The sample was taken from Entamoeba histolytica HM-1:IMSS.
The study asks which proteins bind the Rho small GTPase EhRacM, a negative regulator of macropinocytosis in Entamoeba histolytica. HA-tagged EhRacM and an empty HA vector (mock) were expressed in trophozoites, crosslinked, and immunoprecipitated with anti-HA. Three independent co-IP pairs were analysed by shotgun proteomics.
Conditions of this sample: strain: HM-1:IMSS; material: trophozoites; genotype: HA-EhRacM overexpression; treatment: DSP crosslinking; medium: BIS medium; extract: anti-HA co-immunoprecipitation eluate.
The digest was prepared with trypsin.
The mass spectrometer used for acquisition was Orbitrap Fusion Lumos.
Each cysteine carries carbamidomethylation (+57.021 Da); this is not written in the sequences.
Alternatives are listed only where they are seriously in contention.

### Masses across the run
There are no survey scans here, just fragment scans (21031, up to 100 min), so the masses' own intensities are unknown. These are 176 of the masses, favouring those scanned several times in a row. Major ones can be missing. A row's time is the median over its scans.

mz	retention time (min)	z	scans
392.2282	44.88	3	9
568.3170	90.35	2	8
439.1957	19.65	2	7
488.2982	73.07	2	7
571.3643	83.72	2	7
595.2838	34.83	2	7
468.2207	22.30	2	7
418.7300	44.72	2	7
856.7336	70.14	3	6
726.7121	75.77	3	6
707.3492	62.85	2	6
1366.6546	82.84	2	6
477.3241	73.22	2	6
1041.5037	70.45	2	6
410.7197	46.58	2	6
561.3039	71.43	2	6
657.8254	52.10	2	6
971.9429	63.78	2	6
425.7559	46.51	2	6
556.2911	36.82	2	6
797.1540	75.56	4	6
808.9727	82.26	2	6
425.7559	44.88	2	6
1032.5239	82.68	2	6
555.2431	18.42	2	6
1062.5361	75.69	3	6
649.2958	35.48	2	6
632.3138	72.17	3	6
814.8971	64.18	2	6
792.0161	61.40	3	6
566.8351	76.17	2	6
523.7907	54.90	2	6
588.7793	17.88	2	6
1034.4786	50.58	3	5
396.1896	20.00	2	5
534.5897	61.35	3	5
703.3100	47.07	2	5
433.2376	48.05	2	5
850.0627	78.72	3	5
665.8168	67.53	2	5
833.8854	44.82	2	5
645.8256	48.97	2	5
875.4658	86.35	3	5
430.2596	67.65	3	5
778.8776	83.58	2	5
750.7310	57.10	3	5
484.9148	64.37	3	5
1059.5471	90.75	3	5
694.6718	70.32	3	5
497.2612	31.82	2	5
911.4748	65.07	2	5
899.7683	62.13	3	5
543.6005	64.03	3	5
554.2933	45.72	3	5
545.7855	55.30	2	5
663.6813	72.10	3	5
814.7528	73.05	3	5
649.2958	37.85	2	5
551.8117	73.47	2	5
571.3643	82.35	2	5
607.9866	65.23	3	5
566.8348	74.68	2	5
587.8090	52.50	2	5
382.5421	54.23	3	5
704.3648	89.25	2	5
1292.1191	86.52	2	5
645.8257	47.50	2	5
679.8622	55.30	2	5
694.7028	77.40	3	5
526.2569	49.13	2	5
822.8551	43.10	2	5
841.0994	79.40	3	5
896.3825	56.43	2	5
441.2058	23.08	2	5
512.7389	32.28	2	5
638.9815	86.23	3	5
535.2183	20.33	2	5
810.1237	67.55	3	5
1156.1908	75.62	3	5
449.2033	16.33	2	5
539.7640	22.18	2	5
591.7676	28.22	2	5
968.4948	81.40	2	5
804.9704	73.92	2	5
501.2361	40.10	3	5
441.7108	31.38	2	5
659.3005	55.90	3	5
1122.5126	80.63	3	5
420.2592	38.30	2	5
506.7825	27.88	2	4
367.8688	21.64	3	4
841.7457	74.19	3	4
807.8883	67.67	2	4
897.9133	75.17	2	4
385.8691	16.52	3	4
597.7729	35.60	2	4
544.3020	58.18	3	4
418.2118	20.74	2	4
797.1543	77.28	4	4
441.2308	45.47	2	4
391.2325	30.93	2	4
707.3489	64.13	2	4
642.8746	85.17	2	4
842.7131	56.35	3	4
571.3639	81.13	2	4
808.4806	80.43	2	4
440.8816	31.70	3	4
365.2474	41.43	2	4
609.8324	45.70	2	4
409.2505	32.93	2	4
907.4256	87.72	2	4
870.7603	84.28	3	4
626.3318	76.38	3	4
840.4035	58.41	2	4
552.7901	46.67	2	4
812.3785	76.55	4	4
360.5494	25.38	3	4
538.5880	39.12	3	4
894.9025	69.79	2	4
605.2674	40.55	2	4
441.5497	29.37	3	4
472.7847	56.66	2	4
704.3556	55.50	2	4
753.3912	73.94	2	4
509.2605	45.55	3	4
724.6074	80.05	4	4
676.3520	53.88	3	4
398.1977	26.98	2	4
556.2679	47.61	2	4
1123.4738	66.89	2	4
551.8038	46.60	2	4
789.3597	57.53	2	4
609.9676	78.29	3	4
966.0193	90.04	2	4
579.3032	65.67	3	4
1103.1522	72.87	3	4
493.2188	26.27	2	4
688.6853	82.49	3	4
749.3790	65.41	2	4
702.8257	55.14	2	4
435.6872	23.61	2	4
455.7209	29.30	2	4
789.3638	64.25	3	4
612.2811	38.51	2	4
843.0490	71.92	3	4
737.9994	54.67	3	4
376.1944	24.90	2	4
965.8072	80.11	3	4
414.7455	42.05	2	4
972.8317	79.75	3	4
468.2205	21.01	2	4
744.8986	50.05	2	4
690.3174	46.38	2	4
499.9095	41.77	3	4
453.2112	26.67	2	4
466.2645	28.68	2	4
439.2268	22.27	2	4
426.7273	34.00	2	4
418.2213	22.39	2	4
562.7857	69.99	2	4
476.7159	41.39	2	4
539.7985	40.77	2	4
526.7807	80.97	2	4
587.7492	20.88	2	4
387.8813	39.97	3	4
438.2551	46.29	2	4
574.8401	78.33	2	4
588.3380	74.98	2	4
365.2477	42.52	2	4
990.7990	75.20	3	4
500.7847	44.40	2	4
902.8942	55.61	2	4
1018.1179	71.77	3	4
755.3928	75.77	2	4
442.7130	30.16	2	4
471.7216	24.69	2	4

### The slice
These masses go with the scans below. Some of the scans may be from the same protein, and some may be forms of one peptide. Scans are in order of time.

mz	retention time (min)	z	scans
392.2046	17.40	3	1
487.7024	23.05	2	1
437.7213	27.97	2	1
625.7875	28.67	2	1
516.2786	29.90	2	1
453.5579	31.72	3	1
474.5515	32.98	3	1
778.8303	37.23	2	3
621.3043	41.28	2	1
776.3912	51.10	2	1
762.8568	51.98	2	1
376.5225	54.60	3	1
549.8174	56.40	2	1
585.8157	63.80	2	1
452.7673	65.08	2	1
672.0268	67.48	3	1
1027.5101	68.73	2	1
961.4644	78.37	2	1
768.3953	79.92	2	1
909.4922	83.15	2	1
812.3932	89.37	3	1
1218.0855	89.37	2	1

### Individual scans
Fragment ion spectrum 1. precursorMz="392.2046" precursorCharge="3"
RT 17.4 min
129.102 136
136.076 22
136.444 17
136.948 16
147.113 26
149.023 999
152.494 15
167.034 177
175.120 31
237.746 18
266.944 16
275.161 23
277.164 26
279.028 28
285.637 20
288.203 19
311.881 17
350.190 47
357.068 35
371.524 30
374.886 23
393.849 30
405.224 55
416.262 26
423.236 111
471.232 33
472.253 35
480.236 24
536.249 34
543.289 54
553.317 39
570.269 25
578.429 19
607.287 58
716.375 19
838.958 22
Annotation: 175.120 (y(1) +R), 288.203 (y(2) +I), 416.262 (y(3) +Q), 553.317 (y(4) +H), 277.164 (y(4)^2), 716.375 (y(5) +Y), 480.236 (y(7)^2 +EN), 471.232 (y(7)-H2O^2), 136.076 (Imm-Y)
Peptide candidates:
- SKENYHQIR [highly likely]
Protein: Coronin (EHI_122800, C4M5M6)
Probable co-eluting peptide: HVSVM[+15.9949]AGM[+15.9949]GQK/3 at m/z 392.85, with 147.113 (y(1)), 423.236 (b(4)), 536.249 (y(5)), 570.269 (b(5)), 607.287 (y(6))

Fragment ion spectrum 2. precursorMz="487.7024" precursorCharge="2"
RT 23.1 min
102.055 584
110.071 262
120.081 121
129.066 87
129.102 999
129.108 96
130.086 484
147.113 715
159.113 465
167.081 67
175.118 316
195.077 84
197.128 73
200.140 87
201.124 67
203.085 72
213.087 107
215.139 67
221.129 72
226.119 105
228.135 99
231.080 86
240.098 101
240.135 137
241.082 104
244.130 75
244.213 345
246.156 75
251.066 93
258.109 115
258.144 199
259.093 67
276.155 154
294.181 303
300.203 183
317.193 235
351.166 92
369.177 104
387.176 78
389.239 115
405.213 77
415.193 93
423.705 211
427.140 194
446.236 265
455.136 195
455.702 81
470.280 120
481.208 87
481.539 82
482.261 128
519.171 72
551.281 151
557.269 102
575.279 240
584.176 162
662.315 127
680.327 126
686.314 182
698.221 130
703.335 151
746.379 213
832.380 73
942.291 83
Annotation: 147.113 (y(1) +K), 294.181 (y(2) +F), 551.281 (y(4) +QE), 680.327 (y(5) +E), 129.102 (y(1)-H2O), 130.086 (y(1)-NH3), 405.213 (y(3)-H2O), 662.315 (y(5)-H2O), 231.080 (b(2)-CH4SO), 455.702 (precursor-CH4SO^2), 102.055 (Imm-E), 120.081 (Imm-F)
Peptide candidates:
- M[+15.9949]M[+15.9949]EQEFK [almost certain]
Protein: Coronin (EHI_122800, C4M5M6)
Probable co-eluting peptide: QKEIQEQEEAAR/3 at m/z 486.91, with 175.118 (y(1)), 246.156 (y(2)), 317.193 (y(3)), 446.236 (y(4)), 575.279 (y(5)), 703.335 (y(6)), 832.380 (y(7))

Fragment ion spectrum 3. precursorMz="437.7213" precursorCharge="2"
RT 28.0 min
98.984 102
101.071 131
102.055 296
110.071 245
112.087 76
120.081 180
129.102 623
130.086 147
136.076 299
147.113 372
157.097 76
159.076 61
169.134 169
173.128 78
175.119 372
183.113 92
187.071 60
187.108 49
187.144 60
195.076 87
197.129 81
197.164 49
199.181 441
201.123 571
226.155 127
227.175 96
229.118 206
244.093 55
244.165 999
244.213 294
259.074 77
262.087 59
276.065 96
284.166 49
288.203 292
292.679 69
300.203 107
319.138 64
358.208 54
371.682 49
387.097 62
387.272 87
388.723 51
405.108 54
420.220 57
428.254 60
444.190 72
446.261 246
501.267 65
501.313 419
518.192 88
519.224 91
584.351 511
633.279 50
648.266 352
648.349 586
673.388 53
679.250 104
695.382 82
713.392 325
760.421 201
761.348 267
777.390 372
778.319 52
Annotation: 147.113 (y(1) +K), 244.165 (y(2) +P), 519.224 (y(4) +CD), 648.266 (y(5) +E), 761.348 (y(6) +L), 227.175 (b(2) +IL), 129.102 (y(1)-H2O), 130.086 (y(1)-NH3), 226.155 (y(2)-H2O), 199.181 (a(2)), 387.097 (internal ECD-H2O), 405.108 (internal ECD), 518.192 (internal LECD), 102.055 (Imm-E)
Peptide candidates:
- ILECDPK [almost certain]
Protein: WD domain containing protein (EHI_000520, C4LZA3)

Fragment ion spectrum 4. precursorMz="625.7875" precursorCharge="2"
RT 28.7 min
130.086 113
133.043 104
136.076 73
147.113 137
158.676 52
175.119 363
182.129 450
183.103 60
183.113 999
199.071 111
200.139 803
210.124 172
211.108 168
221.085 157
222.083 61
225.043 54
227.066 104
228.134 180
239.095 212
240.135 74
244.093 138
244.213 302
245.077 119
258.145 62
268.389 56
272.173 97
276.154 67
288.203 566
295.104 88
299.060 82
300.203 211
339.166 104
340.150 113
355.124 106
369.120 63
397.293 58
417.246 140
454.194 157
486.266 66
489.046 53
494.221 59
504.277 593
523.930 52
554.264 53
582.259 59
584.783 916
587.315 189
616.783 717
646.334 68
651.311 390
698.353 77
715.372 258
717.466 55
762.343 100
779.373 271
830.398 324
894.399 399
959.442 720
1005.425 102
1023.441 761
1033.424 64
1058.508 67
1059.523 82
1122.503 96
Annotation: 175.119 (y(1) +R), 288.203 (y(2) +L), 417.246 (y(3) +E), 504.277 (y(4) +S), 651.311 (y(5) +M[+15.9949]), 779.373 (y(6) +Q), 894.399 (y(7) +D), 1023.441 (y(8) +E), 1122.503 (y(9) +V), 228.134 (b(2) +QV), 486.266 (y(4)-H2O), 587.315 (y(5)-CH4SO), 715.372 (y(6)-CH4SO), 762.343 (y(6)-NH3), 830.398 (y(7)-CH4SO), 959.442 (y(8)-CH4SO), 1005.425 (y(8)-H2O), 1058.508 (y(9)-CH4SO), 210.124 (b(2)-H2O), 211.108 (b(2)-NH3), 339.166 (b(3)-H2O), 340.150 (b(3)-NH3), 454.194 (b(4)-H2O), 200.139 (a(2)), 616.783 (precursor-H2O^2), 227.066 (internal ED-H2O), 244.093 (internal DQ), 245.077 (internal ED)
Peptide candidates:
- QVEDQM[+15.9949]SELR [almost certain]
Protein: Structural maintenance of chromosomes protein (EHI_050790, C4LTU9)

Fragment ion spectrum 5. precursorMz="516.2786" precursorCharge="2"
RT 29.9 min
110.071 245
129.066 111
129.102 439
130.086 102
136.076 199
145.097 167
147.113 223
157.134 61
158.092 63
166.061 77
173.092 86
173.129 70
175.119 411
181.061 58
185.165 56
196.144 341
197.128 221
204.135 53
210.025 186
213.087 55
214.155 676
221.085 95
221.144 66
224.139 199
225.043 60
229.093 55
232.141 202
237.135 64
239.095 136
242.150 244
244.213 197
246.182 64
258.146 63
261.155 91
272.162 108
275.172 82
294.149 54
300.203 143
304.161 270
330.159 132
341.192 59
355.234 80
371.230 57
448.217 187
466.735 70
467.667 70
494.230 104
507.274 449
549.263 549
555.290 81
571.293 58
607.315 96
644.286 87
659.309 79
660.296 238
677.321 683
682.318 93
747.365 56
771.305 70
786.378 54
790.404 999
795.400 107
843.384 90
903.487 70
Annotation: 175.119 (y(1) +R), 232.141 (y(2) +G), 448.217 (y(4) +SE), 549.263 (y(5) +T), 677.321 (y(6) +Q), 790.404 (y(7) +I), 903.487 (y(8) +I), 242.150 (b(2) +QI), 355.234 (b(3) +I), 158.092 (y(1)-NH3), 659.309 (y(6)-H2O), 660.296 (y(6)-NH3), 330.159 (y(6)-H2O^2), 224.139 (b(2)-H2O), 214.155 (a(2)), 507.274 (precursor-H2O^2)
Peptide candidates:
- QIIQTSEGR [almost certain]
Protein: WD domain containing protein (EHI_000520, C4LZA3)

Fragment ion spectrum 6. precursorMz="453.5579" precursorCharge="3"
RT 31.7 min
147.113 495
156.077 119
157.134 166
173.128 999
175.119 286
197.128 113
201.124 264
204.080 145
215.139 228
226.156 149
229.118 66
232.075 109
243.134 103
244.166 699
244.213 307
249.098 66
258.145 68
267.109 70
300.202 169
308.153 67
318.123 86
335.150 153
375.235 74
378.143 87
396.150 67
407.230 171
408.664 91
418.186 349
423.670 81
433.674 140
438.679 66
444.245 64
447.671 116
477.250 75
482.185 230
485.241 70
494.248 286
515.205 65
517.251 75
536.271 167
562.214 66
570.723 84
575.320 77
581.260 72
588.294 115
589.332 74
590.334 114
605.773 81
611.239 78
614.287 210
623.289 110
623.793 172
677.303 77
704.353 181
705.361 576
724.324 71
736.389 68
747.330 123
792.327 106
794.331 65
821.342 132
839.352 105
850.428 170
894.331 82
Annotation: 147.113 (y(1) +K), 244.166 (y(2) +P), 407.230 (y(3) +Y), 536.271 (y(4) +E), 736.389 (y(6) +TV), 850.428 (y(7) +N), 494.248 (y(8)^2 +H), 243.134 (b(2) +IE), 724.324 (b(6)), 226.156 (y(2)-H2O), 485.241 (y(8)-H2O^2), 614.287 (y(10)-H2O^2), 215.139 (a(2)), 378.143 (internal EEH-H2O), 396.150 (internal EEH)
Peptide candidates:
- IEEHNTVEYPK [almost certain]
Protein: Coronin (EHI_122800, C4M5M6)

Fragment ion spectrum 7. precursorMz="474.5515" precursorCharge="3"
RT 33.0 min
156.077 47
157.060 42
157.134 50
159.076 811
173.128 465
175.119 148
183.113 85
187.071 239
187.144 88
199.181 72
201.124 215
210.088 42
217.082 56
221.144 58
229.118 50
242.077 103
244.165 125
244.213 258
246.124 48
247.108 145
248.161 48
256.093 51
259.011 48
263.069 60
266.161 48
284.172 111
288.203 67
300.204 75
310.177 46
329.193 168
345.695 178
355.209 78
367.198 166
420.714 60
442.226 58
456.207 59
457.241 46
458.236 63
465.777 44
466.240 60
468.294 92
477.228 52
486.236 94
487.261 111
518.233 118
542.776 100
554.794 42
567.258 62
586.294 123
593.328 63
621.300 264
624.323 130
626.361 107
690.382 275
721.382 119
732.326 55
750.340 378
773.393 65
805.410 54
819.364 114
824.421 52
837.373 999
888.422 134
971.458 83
Annotation: 284.172 (y(2) +HK), 355.209 (y(3) +A), 468.294 (y(4) +L), 626.361 (y(6) +GT), 773.393 (y(7) +M[+15.9949]), 888.422 (y(8) +D), 518.233 (y(9)^2 +M[+15.9949]), 187.071 (b(2) +DA), 266.161 (y(2)-H2O), 824.421 (y(8)-CH4SO), 971.458 (y(9)-CH4SO), 486.236 (y(9)-CH4SO^2), 256.093 (b(3)-H2O), 159.076 (a(2))
Peptide candidates:
- DASLM[+15.9949]DM[+15.9949]GTLAHK [almost certain]
Protein: Coronin (EHI_122800, C4M5M6)

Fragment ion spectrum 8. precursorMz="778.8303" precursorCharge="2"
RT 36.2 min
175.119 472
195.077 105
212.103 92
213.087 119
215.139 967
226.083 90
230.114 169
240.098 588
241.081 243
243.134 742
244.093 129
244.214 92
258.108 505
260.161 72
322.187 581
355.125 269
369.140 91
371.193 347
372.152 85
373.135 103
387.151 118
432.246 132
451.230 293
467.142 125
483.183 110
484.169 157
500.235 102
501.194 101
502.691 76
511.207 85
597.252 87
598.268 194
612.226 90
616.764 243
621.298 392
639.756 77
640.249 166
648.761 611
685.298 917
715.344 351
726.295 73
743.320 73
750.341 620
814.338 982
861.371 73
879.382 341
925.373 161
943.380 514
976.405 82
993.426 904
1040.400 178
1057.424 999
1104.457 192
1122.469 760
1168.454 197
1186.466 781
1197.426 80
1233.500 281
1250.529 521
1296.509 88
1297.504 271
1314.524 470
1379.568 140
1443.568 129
Annotation: 175.119 (y(1) +R), 322.187 (y(2) +F), 451.230 (y(3) +E), 598.268 (y(4) +M[+15.9949]), 685.298 (y(5) +S), 814.338 (y(6) +E), 943.380 (y(7) +E), 1057.424 (y(8) +N), 1186.466 (y(9) +E), 1314.524 (y(10) +Q), 1443.568 (y(11) +E), 243.134 (b(2) +IE), 371.193 (b(3) +Q), 500.235 (b(4) +E), 743.320 (b(6) +NE), 621.298 (y(5)-CH4SO), 750.341 (y(6)-CH4SO), 879.382 (y(7)-CH4SO), 925.373 (y(7)-H2O), 993.426 (y(8)-CH4SO), 1040.400 (y(8)-NH3), 1122.469 (y(9)-CH4SO), 1168.454 (y(9)-H2O), 1250.529 (y(10)-CH4SO), 1296.509 (y(10)-H2O), 1297.504 (y(10)-NH3), 648.761 (y(10)-H2O^2), 1379.568 (y(11)-CH4SO), 597.252 (b(5)-NH3), 726.295 (b(6)-NH3), 215.139 (a(2)), 226.083 (internal EN-H2O), 230.114 (internal EQ-CO), 240.098 (internal EQ-H2O), 244.093 (internal EN), 258.108 (internal EQ), 355.125 (internal ENE-H2O), 369.140 (internal EQE-H2O), 372.152 (internal QEN), 373.135 (internal ENE), 387.151 (internal EQE), 501.194 (internal EQEN)
Peptide candidates:
- IEQENEESM[+15.9949]EFR [almost certain]
Protein: Coronin (EHI_122800, C4M5M6)

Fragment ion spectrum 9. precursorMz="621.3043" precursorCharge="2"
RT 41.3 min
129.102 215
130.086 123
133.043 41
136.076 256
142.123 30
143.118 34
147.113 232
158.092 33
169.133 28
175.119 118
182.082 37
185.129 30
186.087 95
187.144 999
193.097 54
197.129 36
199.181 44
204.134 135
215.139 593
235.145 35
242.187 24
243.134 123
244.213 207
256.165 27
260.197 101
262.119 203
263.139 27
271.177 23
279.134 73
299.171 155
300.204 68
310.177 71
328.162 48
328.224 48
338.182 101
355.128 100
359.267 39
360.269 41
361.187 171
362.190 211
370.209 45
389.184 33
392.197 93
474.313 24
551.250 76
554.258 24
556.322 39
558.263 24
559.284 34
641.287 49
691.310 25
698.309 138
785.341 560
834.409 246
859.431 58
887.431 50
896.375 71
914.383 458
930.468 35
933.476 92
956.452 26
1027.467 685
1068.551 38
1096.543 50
Annotation: 175.119 (y(1) +R), 338.182 (y(2) +Y), 554.258 (y(4) +SE), 641.287 (y(5) +S), 698.309 (y(6) +G), 785.341 (y(7) +S), 914.383 (y(8) +E), 1027.467 (y(9) +L), 215.139 (b(2) +TI), 328.224 (b(3) +L), 158.092 (y(1)-NH3), 896.375 (y(8)-H2O), 197.129 (b(2)-H2O), 187.144 (a(2)), 243.134 (internal LE), 136.076 (Imm-Y)
Peptide candidates:
- TILESGSSEYR [almost certain]
Protein: Structural maintenance of chromosomes protein (EHI_050790, C4LTU9)

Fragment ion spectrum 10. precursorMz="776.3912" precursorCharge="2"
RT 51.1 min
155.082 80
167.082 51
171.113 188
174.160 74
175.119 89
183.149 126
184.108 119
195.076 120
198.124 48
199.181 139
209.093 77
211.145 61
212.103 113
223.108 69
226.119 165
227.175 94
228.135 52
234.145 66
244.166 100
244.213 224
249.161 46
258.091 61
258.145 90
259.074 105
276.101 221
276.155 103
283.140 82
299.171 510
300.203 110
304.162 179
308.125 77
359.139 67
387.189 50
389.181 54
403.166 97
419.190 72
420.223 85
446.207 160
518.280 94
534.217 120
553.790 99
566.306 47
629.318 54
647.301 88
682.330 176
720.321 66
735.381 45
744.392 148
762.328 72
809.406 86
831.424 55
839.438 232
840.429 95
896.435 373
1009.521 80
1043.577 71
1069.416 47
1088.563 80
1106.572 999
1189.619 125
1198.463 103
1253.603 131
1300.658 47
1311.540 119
Annotation: 276.155 (y(2) +EK), 518.280 (y(4) +LE), 809.406 (y(6) +YQ), 896.435 (y(7) +S), 1009.521 (y(8) +I), 1106.572 (y(9) +P), 553.790 (y(9)^2), 1253.603 (y(10) +M[+15.9949]), 171.113 (b(2) +AV), 299.171 (b(3) +Q), 446.207 (b(4) +M[+15.9949]), 258.145 (y(2)-H2O), 387.189 (y(3)-H2O), 629.318 (y(5)-NH3), 1088.563 (y(9)-H2O), 682.330 (y(11)-H2O^2), 744.392 (precursor-CH4SO^2), 183.149 (internal PI-CO), 211.145 (internal PI), 228.135 (internal VQ), 276.101 (internal QM[+15.9949])
Peptide candidates:
- AVQM[+15.9949]PISYQLEEK [almost certain]
Protein: Coronin (EHI_122800, C4M5M6)

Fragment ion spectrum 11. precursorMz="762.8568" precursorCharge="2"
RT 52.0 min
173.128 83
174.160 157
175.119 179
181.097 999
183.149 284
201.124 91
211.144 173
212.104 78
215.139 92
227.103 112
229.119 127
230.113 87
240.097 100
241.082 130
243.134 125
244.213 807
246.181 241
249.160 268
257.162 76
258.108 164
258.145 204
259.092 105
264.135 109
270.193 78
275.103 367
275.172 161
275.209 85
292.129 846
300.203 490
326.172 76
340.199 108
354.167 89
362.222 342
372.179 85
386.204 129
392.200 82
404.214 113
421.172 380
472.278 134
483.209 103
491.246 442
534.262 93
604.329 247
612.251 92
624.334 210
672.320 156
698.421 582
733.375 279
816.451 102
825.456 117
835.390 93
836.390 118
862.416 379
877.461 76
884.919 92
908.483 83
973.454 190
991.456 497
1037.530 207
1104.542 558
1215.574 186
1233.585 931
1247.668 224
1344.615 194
Annotation: 275.172 (y(2) +QK), 404.214 (y(3) +E), 491.246 (y(4) +S), 604.329 (y(5) +L), 733.375 (y(6) +E), 862.416 (y(7) +E), 991.456 (y(8) +E), 1104.542 (y(9) +L), 1233.585 (y(10) +E), 292.129 (b(2) +YQ), 421.172 (b(3) +E), 534.262 (b(4) +L), 257.162 (y(2)-H2O), 258.145 (y(2)-NH3), 386.204 (y(3)-H2O), 973.454 (y(8)-H2O), 1215.574 (y(10)-H2O), 1344.615 (y(11)-NH3), 672.320 (y(11)-H2O^2), 275.103 (b(2)-NH3), 264.135 (a(2)), 173.128 (internal LS-CO), 201.124 (internal LS), 215.139 (internal EL-CO), 230.113 (internal QE-CO), 240.097 (internal QE-H2O), 241.082 (internal EE-H2O), 243.134 (internal EL), 258.108 (internal QE), 259.092 (internal EE), 354.167 (internal ELE-H2O), 372.179 (internal ELE)
Peptide candidates:
- YQELEEELSEQK [almost certain]
Protein: Structural maintenance of chromosomes protein (EHI_050790, C4LTU9)

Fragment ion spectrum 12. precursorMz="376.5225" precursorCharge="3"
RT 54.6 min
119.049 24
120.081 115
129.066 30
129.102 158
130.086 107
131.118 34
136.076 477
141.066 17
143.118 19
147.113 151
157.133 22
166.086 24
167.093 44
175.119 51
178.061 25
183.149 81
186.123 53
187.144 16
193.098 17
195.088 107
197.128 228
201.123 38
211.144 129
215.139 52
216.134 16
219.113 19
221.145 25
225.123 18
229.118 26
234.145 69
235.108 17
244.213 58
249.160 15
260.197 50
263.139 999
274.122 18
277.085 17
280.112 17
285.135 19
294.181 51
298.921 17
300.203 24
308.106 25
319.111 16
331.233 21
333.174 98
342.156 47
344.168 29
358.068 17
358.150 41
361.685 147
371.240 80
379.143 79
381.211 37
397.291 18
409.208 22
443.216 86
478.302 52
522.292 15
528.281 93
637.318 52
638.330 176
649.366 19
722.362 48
Annotation: 147.113 (y(1) +K), 234.145 (y(2) +S), 381.211 (y(3) +F), 528.281 (y(4) +F), 333.174 (y(5)^2 +H), 722.362 (y(6) +G), 361.685 (y(6)^2), 443.216 (y(7)^2 +Y), 129.102 (y(1)-H2O), 130.086 (y(1)-NH3), 216.134 (y(2)-H2O), 225.123 (b(2)-H2O), 215.139 (a(2)), 342.156 (internal GHF), 358.150 (internal YGH), 120.081 (Imm-F), 136.076 (Imm-Y)
Peptide candidates:
- ELYGHFFSK [almost certain]
Protein: Coronin (EHI_122800, C4M5M6)

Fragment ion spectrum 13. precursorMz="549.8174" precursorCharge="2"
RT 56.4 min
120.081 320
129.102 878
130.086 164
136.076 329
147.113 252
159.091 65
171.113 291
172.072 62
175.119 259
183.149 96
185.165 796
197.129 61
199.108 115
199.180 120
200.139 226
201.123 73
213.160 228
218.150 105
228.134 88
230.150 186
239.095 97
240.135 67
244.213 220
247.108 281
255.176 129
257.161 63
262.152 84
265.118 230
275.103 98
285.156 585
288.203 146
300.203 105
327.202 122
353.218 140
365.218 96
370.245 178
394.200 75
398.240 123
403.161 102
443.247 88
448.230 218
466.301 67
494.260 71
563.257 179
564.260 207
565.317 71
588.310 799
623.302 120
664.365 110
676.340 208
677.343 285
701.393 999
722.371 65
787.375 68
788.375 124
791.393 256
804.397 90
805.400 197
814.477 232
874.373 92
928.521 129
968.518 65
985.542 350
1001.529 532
Annotation: 175.119 (y(1) +R), 288.203 (y(2) +L), 588.310 (y(5) +GNE), 701.393 (y(6) +I), 814.477 (y(7) +I), 928.521 (y(8) +N), 985.542 (y(9) +G), 171.113 (b(2) +IG), 285.156 (b(3) +N), 398.240 (b(4) +I), 968.518 (y(9)-NH3), 257.161 (a(3)), 370.245 (a(4))
Peptide candidates:
- IGNIIGNELR [almost certain]
Protein: Coronin (EHI_122800, C4M5M6)
Probable co-eluting peptide: EYQLDWSR/2 at m/z 548.76, with 262.152 (y(2)), 448.230 (y(3)), 563.257 (y(4)), 676.340 (y(5)), 804.397 (y(6))

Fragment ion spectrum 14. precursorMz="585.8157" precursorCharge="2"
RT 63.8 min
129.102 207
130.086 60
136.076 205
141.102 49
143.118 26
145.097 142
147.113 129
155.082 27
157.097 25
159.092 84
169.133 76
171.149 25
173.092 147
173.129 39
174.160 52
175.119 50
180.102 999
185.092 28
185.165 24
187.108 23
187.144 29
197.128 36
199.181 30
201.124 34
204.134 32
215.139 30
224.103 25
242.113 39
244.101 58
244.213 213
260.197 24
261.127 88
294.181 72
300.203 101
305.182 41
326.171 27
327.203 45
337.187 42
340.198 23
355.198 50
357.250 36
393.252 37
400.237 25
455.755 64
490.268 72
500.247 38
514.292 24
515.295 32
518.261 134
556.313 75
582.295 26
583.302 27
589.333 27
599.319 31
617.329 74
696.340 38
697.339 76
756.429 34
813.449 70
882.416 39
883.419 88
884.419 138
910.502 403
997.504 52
Annotation: 147.113 (y(1) +K), 294.181 (y(2) +F), 393.252 (y(3) +V), 556.313 (y(4) +Y), 756.429 (y(6) +SI), 813.449 (y(7) +G), 910.502 (y(8) +P), 455.755 (y(8)^2), 261.127 (b(2) +LM[+15.9949]), 129.102 (y(1)-H2O), 130.086 (y(1)-NH3), 197.128 (b(2)-CH4SO), 224.103 (internal PGS-H2O), 242.113 (internal PGS), 355.198 (internal PGSI), 518.261 (internal PGSIY), 617.329 (internal PGSIYV), 136.076 (Imm-Y)
Peptide candidates:
- LM[+15.9949]PGSIYVFK [almost certain]
Protein: Coronin (EHI_122800, C4M5M6)

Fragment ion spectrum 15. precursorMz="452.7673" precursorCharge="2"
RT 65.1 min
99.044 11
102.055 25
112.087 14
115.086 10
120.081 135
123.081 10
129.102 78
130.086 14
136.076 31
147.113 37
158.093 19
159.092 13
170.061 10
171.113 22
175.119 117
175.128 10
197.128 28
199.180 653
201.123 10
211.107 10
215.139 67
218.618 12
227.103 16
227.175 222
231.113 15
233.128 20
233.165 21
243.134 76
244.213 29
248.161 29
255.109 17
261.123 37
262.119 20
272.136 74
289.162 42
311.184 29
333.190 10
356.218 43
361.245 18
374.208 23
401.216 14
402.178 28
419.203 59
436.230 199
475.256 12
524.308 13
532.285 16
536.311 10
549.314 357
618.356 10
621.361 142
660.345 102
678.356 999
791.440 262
Annotation: 175.119 (y(1) +R), 289.162 (y(2) +N), 436.230 (y(3) +F), 549.314 (y(4) +I), 678.356 (y(5) +E), 791.440 (y(6) +L), 227.175 (b(2) +LL), 356.218 (b(3) +E), 158.093 (y(1)-NH3), 272.136 (y(2)-NH3), 419.203 (y(3)-NH3), 532.285 (y(4)-NH3), 660.345 (y(5)-H2O), 199.180 (a(2)), 215.139 (internal LE-CO), 243.134 (internal LE), 262.119 (internal FN), 102.055 (Imm-E), 112.087 (Imm-R-NH3), 120.081 (Imm-F)
Peptide candidates:
- LLEIFNR [almost certain]
Protein: Calcineurin B subunit, putative (EHI_106670, C4MBI6)

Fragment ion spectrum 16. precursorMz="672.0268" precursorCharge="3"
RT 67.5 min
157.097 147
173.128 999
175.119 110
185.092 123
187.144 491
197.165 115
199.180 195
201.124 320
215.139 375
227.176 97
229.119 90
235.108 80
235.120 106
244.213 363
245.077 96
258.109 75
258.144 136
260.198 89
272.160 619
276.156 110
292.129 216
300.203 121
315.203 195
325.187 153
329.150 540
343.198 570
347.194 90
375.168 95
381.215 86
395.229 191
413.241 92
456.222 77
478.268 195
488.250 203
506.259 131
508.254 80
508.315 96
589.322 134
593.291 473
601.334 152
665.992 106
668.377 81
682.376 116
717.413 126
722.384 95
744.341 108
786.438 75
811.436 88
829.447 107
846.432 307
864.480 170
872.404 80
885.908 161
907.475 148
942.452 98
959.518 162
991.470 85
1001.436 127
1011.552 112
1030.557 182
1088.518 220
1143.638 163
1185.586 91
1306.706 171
Annotation: 175.119 (y(1) +R), 846.432 (y(8)), 959.518 (y(9) +L), 1030.557 (y(10) +A), 1143.638 (y(11) +L), 1306.706 (y(12) +Y), 722.384 (y(13)^2 +H), 907.475 (y(17)^2), 201.124 (b(2) +TV), 173.128 (a(2))
Peptide candidates:
- TVSVSPHYLALGGTDDLIR [highly likely]
Protein: WD domain containing protein (EHI_000520, C4LZA3)

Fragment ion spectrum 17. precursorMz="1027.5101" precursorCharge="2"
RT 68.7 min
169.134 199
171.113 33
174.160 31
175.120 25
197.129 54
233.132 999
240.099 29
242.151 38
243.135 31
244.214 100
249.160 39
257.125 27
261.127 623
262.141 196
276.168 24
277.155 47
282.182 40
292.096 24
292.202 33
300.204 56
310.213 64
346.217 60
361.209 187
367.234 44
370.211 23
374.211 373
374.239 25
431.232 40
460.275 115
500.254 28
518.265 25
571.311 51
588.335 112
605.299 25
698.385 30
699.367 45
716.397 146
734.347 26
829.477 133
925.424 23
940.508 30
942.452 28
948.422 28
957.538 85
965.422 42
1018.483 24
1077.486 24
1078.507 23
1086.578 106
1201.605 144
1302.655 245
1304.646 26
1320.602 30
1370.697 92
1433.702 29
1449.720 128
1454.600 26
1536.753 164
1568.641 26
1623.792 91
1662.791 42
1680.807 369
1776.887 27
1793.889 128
Annotation: 262.141 (y(2) +DK), 361.209 (y(3) +V), 460.275 (y(4) +V), 588.335 (y(5) +Q), 716.397 (y(6) +Q), 829.477 (y(7) +L), 957.538 (y(8) +Q), 1086.578 (y(9) +E), 1201.605 (y(10) +D), 1302.655 (y(11) +T), 1449.720 (y(12) +F), 1536.753 (y(13) +S), 1623.792 (y(14) +S), 1680.807 (y(15) +G), 1793.889 (y(16) +I), 261.127 (b(2) +M[+15.9949]I), 374.211 (b(3) +I), 431.232 (b(4) +G), 518.265 (b(5) +S), 605.299 (b(6) +S), 571.311 (y(5)-NH3), 698.385 (y(6)-H2O), 699.367 (y(6)-NH3), 940.508 (y(8)-NH3), 1662.791 (y(15)-H2O), 197.129 (b(2)-CH4SO), 310.213 (b(3)-CH4SO), 367.234 (b(4)-CH4SO), 500.254 (b(5)-H2O), 734.347 (b(7)-H2O), 233.132 (a(2)), 346.217 (a(3)), 171.113 (internal IG), 242.151 (internal QL), 257.125 (internal QQ), 370.211 (internal QLQ)
Peptide candidates:
- M[+15.9949]IIGSSFTDEQLQQVVDK [almost certain]
Protein: Calcineurin B subunit, putative (EHI_106670, C4MBI6)

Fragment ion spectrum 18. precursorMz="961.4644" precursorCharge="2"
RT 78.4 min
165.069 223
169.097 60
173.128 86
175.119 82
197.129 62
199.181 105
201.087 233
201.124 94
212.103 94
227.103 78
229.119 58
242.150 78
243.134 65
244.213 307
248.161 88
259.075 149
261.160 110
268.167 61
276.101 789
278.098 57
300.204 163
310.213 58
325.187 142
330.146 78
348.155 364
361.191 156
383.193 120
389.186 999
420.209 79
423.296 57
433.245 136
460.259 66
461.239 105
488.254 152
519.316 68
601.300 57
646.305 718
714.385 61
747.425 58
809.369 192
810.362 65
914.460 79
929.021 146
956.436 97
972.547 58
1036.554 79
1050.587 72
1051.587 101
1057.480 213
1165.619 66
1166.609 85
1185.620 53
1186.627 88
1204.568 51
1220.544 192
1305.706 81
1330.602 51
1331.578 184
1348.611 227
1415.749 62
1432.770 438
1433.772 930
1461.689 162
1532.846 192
Annotation: 420.209 (y(4)), 646.305 (y(6) +PE), 809.369 (y(7) +Y), 956.436 (y(8) +F), 1057.480 (y(9) +T), 1220.544 (y(10) +Y), 1348.611 (y(11) +Q), 1461.689 (y(12) +I), 201.087 (b(2) +EA), 348.155 (b(3) +F), 461.239 (b(4) +L), 1330.602 (y(11)-H2O), 1331.578 (y(11)-NH3), 330.146 (b(3)-H2O), 433.245 (a(4))
Peptide candidates:
- EAFLIQYTFYPEGSEK [almost certain]
Protein: Coronin (EHI_122800, C4M5M6)
Probable co-eluting peptide: M[+15.9949]QIVPAVDGFVIDSAITK/2 at m/z 960.51, with 248.161 (y(2)), 276.101 (b(2)), 389.186 (b(3)), 488.254 (b(4)), 519.316 (y(5)), 747.425 (y(7)), 1050.587 (y(10)), 1432.770 (y(14))

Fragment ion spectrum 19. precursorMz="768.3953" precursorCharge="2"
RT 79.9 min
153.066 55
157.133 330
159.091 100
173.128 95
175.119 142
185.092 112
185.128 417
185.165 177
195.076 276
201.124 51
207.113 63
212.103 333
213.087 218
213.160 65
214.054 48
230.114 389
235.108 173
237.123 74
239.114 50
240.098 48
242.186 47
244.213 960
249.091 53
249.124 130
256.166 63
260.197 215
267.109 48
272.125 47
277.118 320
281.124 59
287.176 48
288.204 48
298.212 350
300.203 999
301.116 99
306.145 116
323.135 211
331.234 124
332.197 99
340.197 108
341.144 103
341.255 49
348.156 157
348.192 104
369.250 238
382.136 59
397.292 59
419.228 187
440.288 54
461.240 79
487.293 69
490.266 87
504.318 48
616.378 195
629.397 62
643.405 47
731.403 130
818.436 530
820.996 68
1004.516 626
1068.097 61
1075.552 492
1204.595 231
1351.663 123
Annotation: 175.119 (y(1) +R), 288.204 (y(2) +L), 616.378 (y(5) +TNL), 731.403 (y(6) +D), 818.436 (y(7) +S), 1004.516 (y(8) +W), 1075.552 (y(9) +A), 1204.595 (y(10) +E), 1351.663 (y(11) +F), 185.128 (b(2) +AL), 332.197 (b(3) +F), 461.240 (b(4) +E), 157.133 (a(2)), 348.156 (internal FEA), 159.091 (Imm-W)
Peptide candidates:
- ALFEAWSDTNLLR [almost certain]
Protein: Coronin (EHI_122800, C4M5M6)

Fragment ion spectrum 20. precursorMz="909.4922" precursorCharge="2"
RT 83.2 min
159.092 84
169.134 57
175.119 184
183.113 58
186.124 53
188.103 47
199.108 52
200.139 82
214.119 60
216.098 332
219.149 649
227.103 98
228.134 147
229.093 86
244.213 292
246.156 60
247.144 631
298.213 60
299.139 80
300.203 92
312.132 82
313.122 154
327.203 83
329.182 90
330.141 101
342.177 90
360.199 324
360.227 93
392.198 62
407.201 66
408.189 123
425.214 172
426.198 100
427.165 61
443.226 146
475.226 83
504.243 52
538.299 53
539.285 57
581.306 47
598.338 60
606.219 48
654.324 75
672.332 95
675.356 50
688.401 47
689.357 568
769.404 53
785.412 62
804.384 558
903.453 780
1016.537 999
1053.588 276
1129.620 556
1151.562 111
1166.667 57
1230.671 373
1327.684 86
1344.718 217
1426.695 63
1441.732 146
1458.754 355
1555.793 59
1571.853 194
Annotation: 175.119 (y(1) +R), 246.156 (y(2) +A), 360.199 (y(3) +N), 475.226 (y(4) +D), 804.384 (y(7) +DTL), 903.453 (y(8) +V), 1016.537 (y(9) +L), 1344.718 (y(12) +NTL), 1458.754 (y(13) +N), 247.144 (b(2) +FV), 360.227 (b(3) +L), 689.357 (b(6) +NNT), 1129.620 (b(10)), 1230.671 (b(11) +T), 443.226 (y(8)-H2O^2), 1327.684 (y(12)-NH3), 672.332 (b(6)-NH3), 785.412 (b(7)-NH3), 1555.793 (b(14)-NH3), 219.149 (a(2)), 188.103 (internal NT-CO), 200.139 (internal LN-CO), 216.098 (internal NT), 228.134 (internal LN), 229.093 (internal NN), 312.132 (internal NNT-H2O), 327.203 (internal VLN), 329.182 (internal NTL), 330.141 (internal NNT), 342.177 (internal LNN)
Peptide candidates:
- FVLNNTLLVDTLDNAR [almost certain]
Protein: Structural maintenance of chromosomes protein (EHI_050790, C4LTU9)

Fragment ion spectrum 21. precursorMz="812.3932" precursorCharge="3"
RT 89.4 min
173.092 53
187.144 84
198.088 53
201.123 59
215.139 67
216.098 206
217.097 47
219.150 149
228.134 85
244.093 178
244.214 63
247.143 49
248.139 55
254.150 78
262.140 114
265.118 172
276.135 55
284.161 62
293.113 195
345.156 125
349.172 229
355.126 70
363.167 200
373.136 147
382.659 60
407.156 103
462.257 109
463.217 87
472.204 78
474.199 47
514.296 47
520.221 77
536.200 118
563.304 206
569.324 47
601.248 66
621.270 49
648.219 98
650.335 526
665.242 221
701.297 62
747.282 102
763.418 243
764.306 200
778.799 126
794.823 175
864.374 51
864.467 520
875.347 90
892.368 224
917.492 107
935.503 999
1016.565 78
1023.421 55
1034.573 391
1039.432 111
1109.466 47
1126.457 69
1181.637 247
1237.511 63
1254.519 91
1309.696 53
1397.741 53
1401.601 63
Annotation: 262.140 (y(2) +DK), 349.172 (y(3) +S), 462.257 (y(4) +L), 563.304 (y(5) +T), 650.335 (y(6) +S), 763.418 (y(7) +L), 864.467 (y(8) +T), 935.503 (y(9) +A), 1034.573 (y(10) +V), 1181.637 (y(11) +F), 1309.696 (y(12) +Q), 293.113 (b(2) +YE), 407.156 (b(3) +N), 536.200 (b(4) +E), 665.242 (b(5) +E), 764.306 (b(6) +V), 892.368 (b(7) +Q), 1039.432 (b(8) +F), 1126.457 (b(9) +S), 1254.519 (b(10) +Q), 1401.601 (b(11) +F), 917.492 (y(9)-H2O), 1016.565 (y(10)-H2O), 648.219 (b(5)-NH3), 747.282 (b(6)-NH3), 875.347 (b(7)-NH3), 1237.511 (b(10)-NH3), 265.118 (a(2)), 864.374 (a(7)), 173.092 (internal AT), 187.144 (internal TL-CO), 198.088 (internal SQ-H2O), 201.123 (internal LS), 215.139 (internal TL), 216.098 (internal SQ), 219.150 (internal FV-CO), 228.134 (internal VQ), 244.093 (internal EN), 247.143 (internal FV), 248.139 (internal QF-CO), 276.135 (internal QF), 345.156 (internal QFS-H2O), 355.126 (internal ENE-H2O), 363.167 (internal QFS), 373.136 (internal ENE), 472.204 (internal NEEV)
Peptide candidates:
- YENEEVQFSQFVATLSTLSDK [almost certain]
Protein: Calcineurin B subunit, putative (EHI_106670, C4MBI6)

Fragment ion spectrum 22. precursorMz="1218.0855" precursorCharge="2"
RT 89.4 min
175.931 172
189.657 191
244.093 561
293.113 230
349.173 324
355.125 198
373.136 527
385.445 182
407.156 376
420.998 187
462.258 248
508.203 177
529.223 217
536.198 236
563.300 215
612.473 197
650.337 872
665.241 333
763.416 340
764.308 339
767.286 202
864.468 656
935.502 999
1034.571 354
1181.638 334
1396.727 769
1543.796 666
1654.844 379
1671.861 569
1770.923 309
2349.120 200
The same neutral mass as scan 21, at another charge and at about the same time. Shared peaks include scan 21's y(4), y(5), y(6), y(7), y(8), y(9), y(10) and y(11).
Annotation: 349.173 (y(3) +SDK), 462.258 (y(4) +L), 563.300 (y(5) +T), 650.337 (y(6) +S), 763.416 (y(7) +L), 864.468 (y(8) +T), 935.502 (y(9) +A), 1034.571 (y(10) +V), 1181.638 (y(11) +F), 1396.727 (y(13) +SQ), 1543.796 (y(14) +F), 1671.861 (y(15) +Q), 1770.923 (y(16) +V), 293.113 (b(2) +YE), 407.156 (b(3) +N), 536.198 (b(4) +E), 665.241 (b(5) +E), 764.308 (b(6) +V), 1654.844 (y(15)-NH3), 508.203 (a(4)), 244.093 (internal EN), 355.125 (internal ENE-H2O), 373.136 (internal ENE)
Peptide candidates:
- YENEEVQFSQFVATLSTLSDK [almost certain]
Protein: Calcineurin B subunit, putative (EHI_106670, C4MBI6)

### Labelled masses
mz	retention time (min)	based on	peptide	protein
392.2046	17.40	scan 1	SKENYHQIR	Coronin (C4M5M6)
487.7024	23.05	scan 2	M[+15.9949]M[+15.9949]EQEFK	Coronin (C4M5M6)
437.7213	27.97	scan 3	ILECDPK	WD domain containing protein (C4LZA3)
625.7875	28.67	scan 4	QVEDQM[+15.9949]SELR	Structural maintenance of chromosomes protein (C4LTU9)
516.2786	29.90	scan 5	QIIQTSEGR	WD domain containing protein (C4LZA3)
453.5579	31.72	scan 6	IEEHNTVEYPK	Coronin (C4M5M6)
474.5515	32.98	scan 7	DASLM[+15.9949]DM[+15.9949]GTLAHK	Coronin (C4M5M6)
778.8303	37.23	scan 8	IEQENEESM[+15.9949]EFR	Coronin (C4M5M6)
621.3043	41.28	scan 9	TILESGSSEYR	Structural maintenance of chromosomes protein (C4LTU9)
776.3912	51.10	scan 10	AVQM[+15.9949]PISYQLEEK	Coronin (C4M5M6)
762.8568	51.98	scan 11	YQELEEELSEQK	Structural maintenance of chromosomes protein (C4LTU9)
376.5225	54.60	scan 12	ELYGHFFSK	Coronin (C4M5M6)
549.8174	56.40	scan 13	IGNIIGNELR	Coronin (C4M5M6)
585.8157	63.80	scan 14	LM[+15.9949]PGSIYVFK	Coronin (C4M5M6)
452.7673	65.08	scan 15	LLEIFNR	Calcineurin B subunit, putative (C4MBI6)
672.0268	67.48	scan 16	TVSVSPHYLALGGTDDLIR	WD domain containing protein (C4LZA3)
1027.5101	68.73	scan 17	M[+15.9949]IIGSSFTDEQLQQVVDK	Calcineurin B subunit, putative (C4MBI6)
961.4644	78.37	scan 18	EAFLIQYTFYPEGSEK	Coronin (C4M5M6)
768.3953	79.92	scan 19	ALFEAWSDTNLLR	Coronin (C4M5M6)
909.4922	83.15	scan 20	FVLNNTLLVDTLDNAR	Structural maintenance of chromosomes protein (C4LTU9)
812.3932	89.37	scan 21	YENEEVQFSQFVATLSTLSDK	Calcineurin B subunit, putative (C4MBI6)
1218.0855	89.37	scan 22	YENEEVQFSQFVATLSTLSDK	Calcineurin B subunit, putative (C4MBI6)

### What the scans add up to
- Scans 1, 2, 6, 7, 8, 10, 12, 13, 14, 18 and 19: 11 peptides of Coronin (EHI_122800, C4M5M6). These scans cover residues 1038-1047, 1143-1178, 1190-1202, 1265-1277, 1283-1292, 1315-1321, 1348-1356 and 1427-1451 of its 1602 residues.
- Scans 3, 5 and 16: 3 peptides of WD domain containing protein (EHI_000520, C4LZA3). These scans cover residues 43-61, 195-201 and 350-358 of its 409 residues.
- Scans 4, 9, 11 and 20: 4 peptides of Structural maintenance of chromosomes protein (EHI_050790, C4LTU9). These scans cover residues 97-107, 210-221, 466-475 and 599-614 of its 1197 residues.
- Scans 15, 17, 21 and 22: 3 peptides of Calcineurin B subunit, putative (EHI_106670, C4MBI6). These scans cover residues 64-91 and 124-141 of its 179 residues.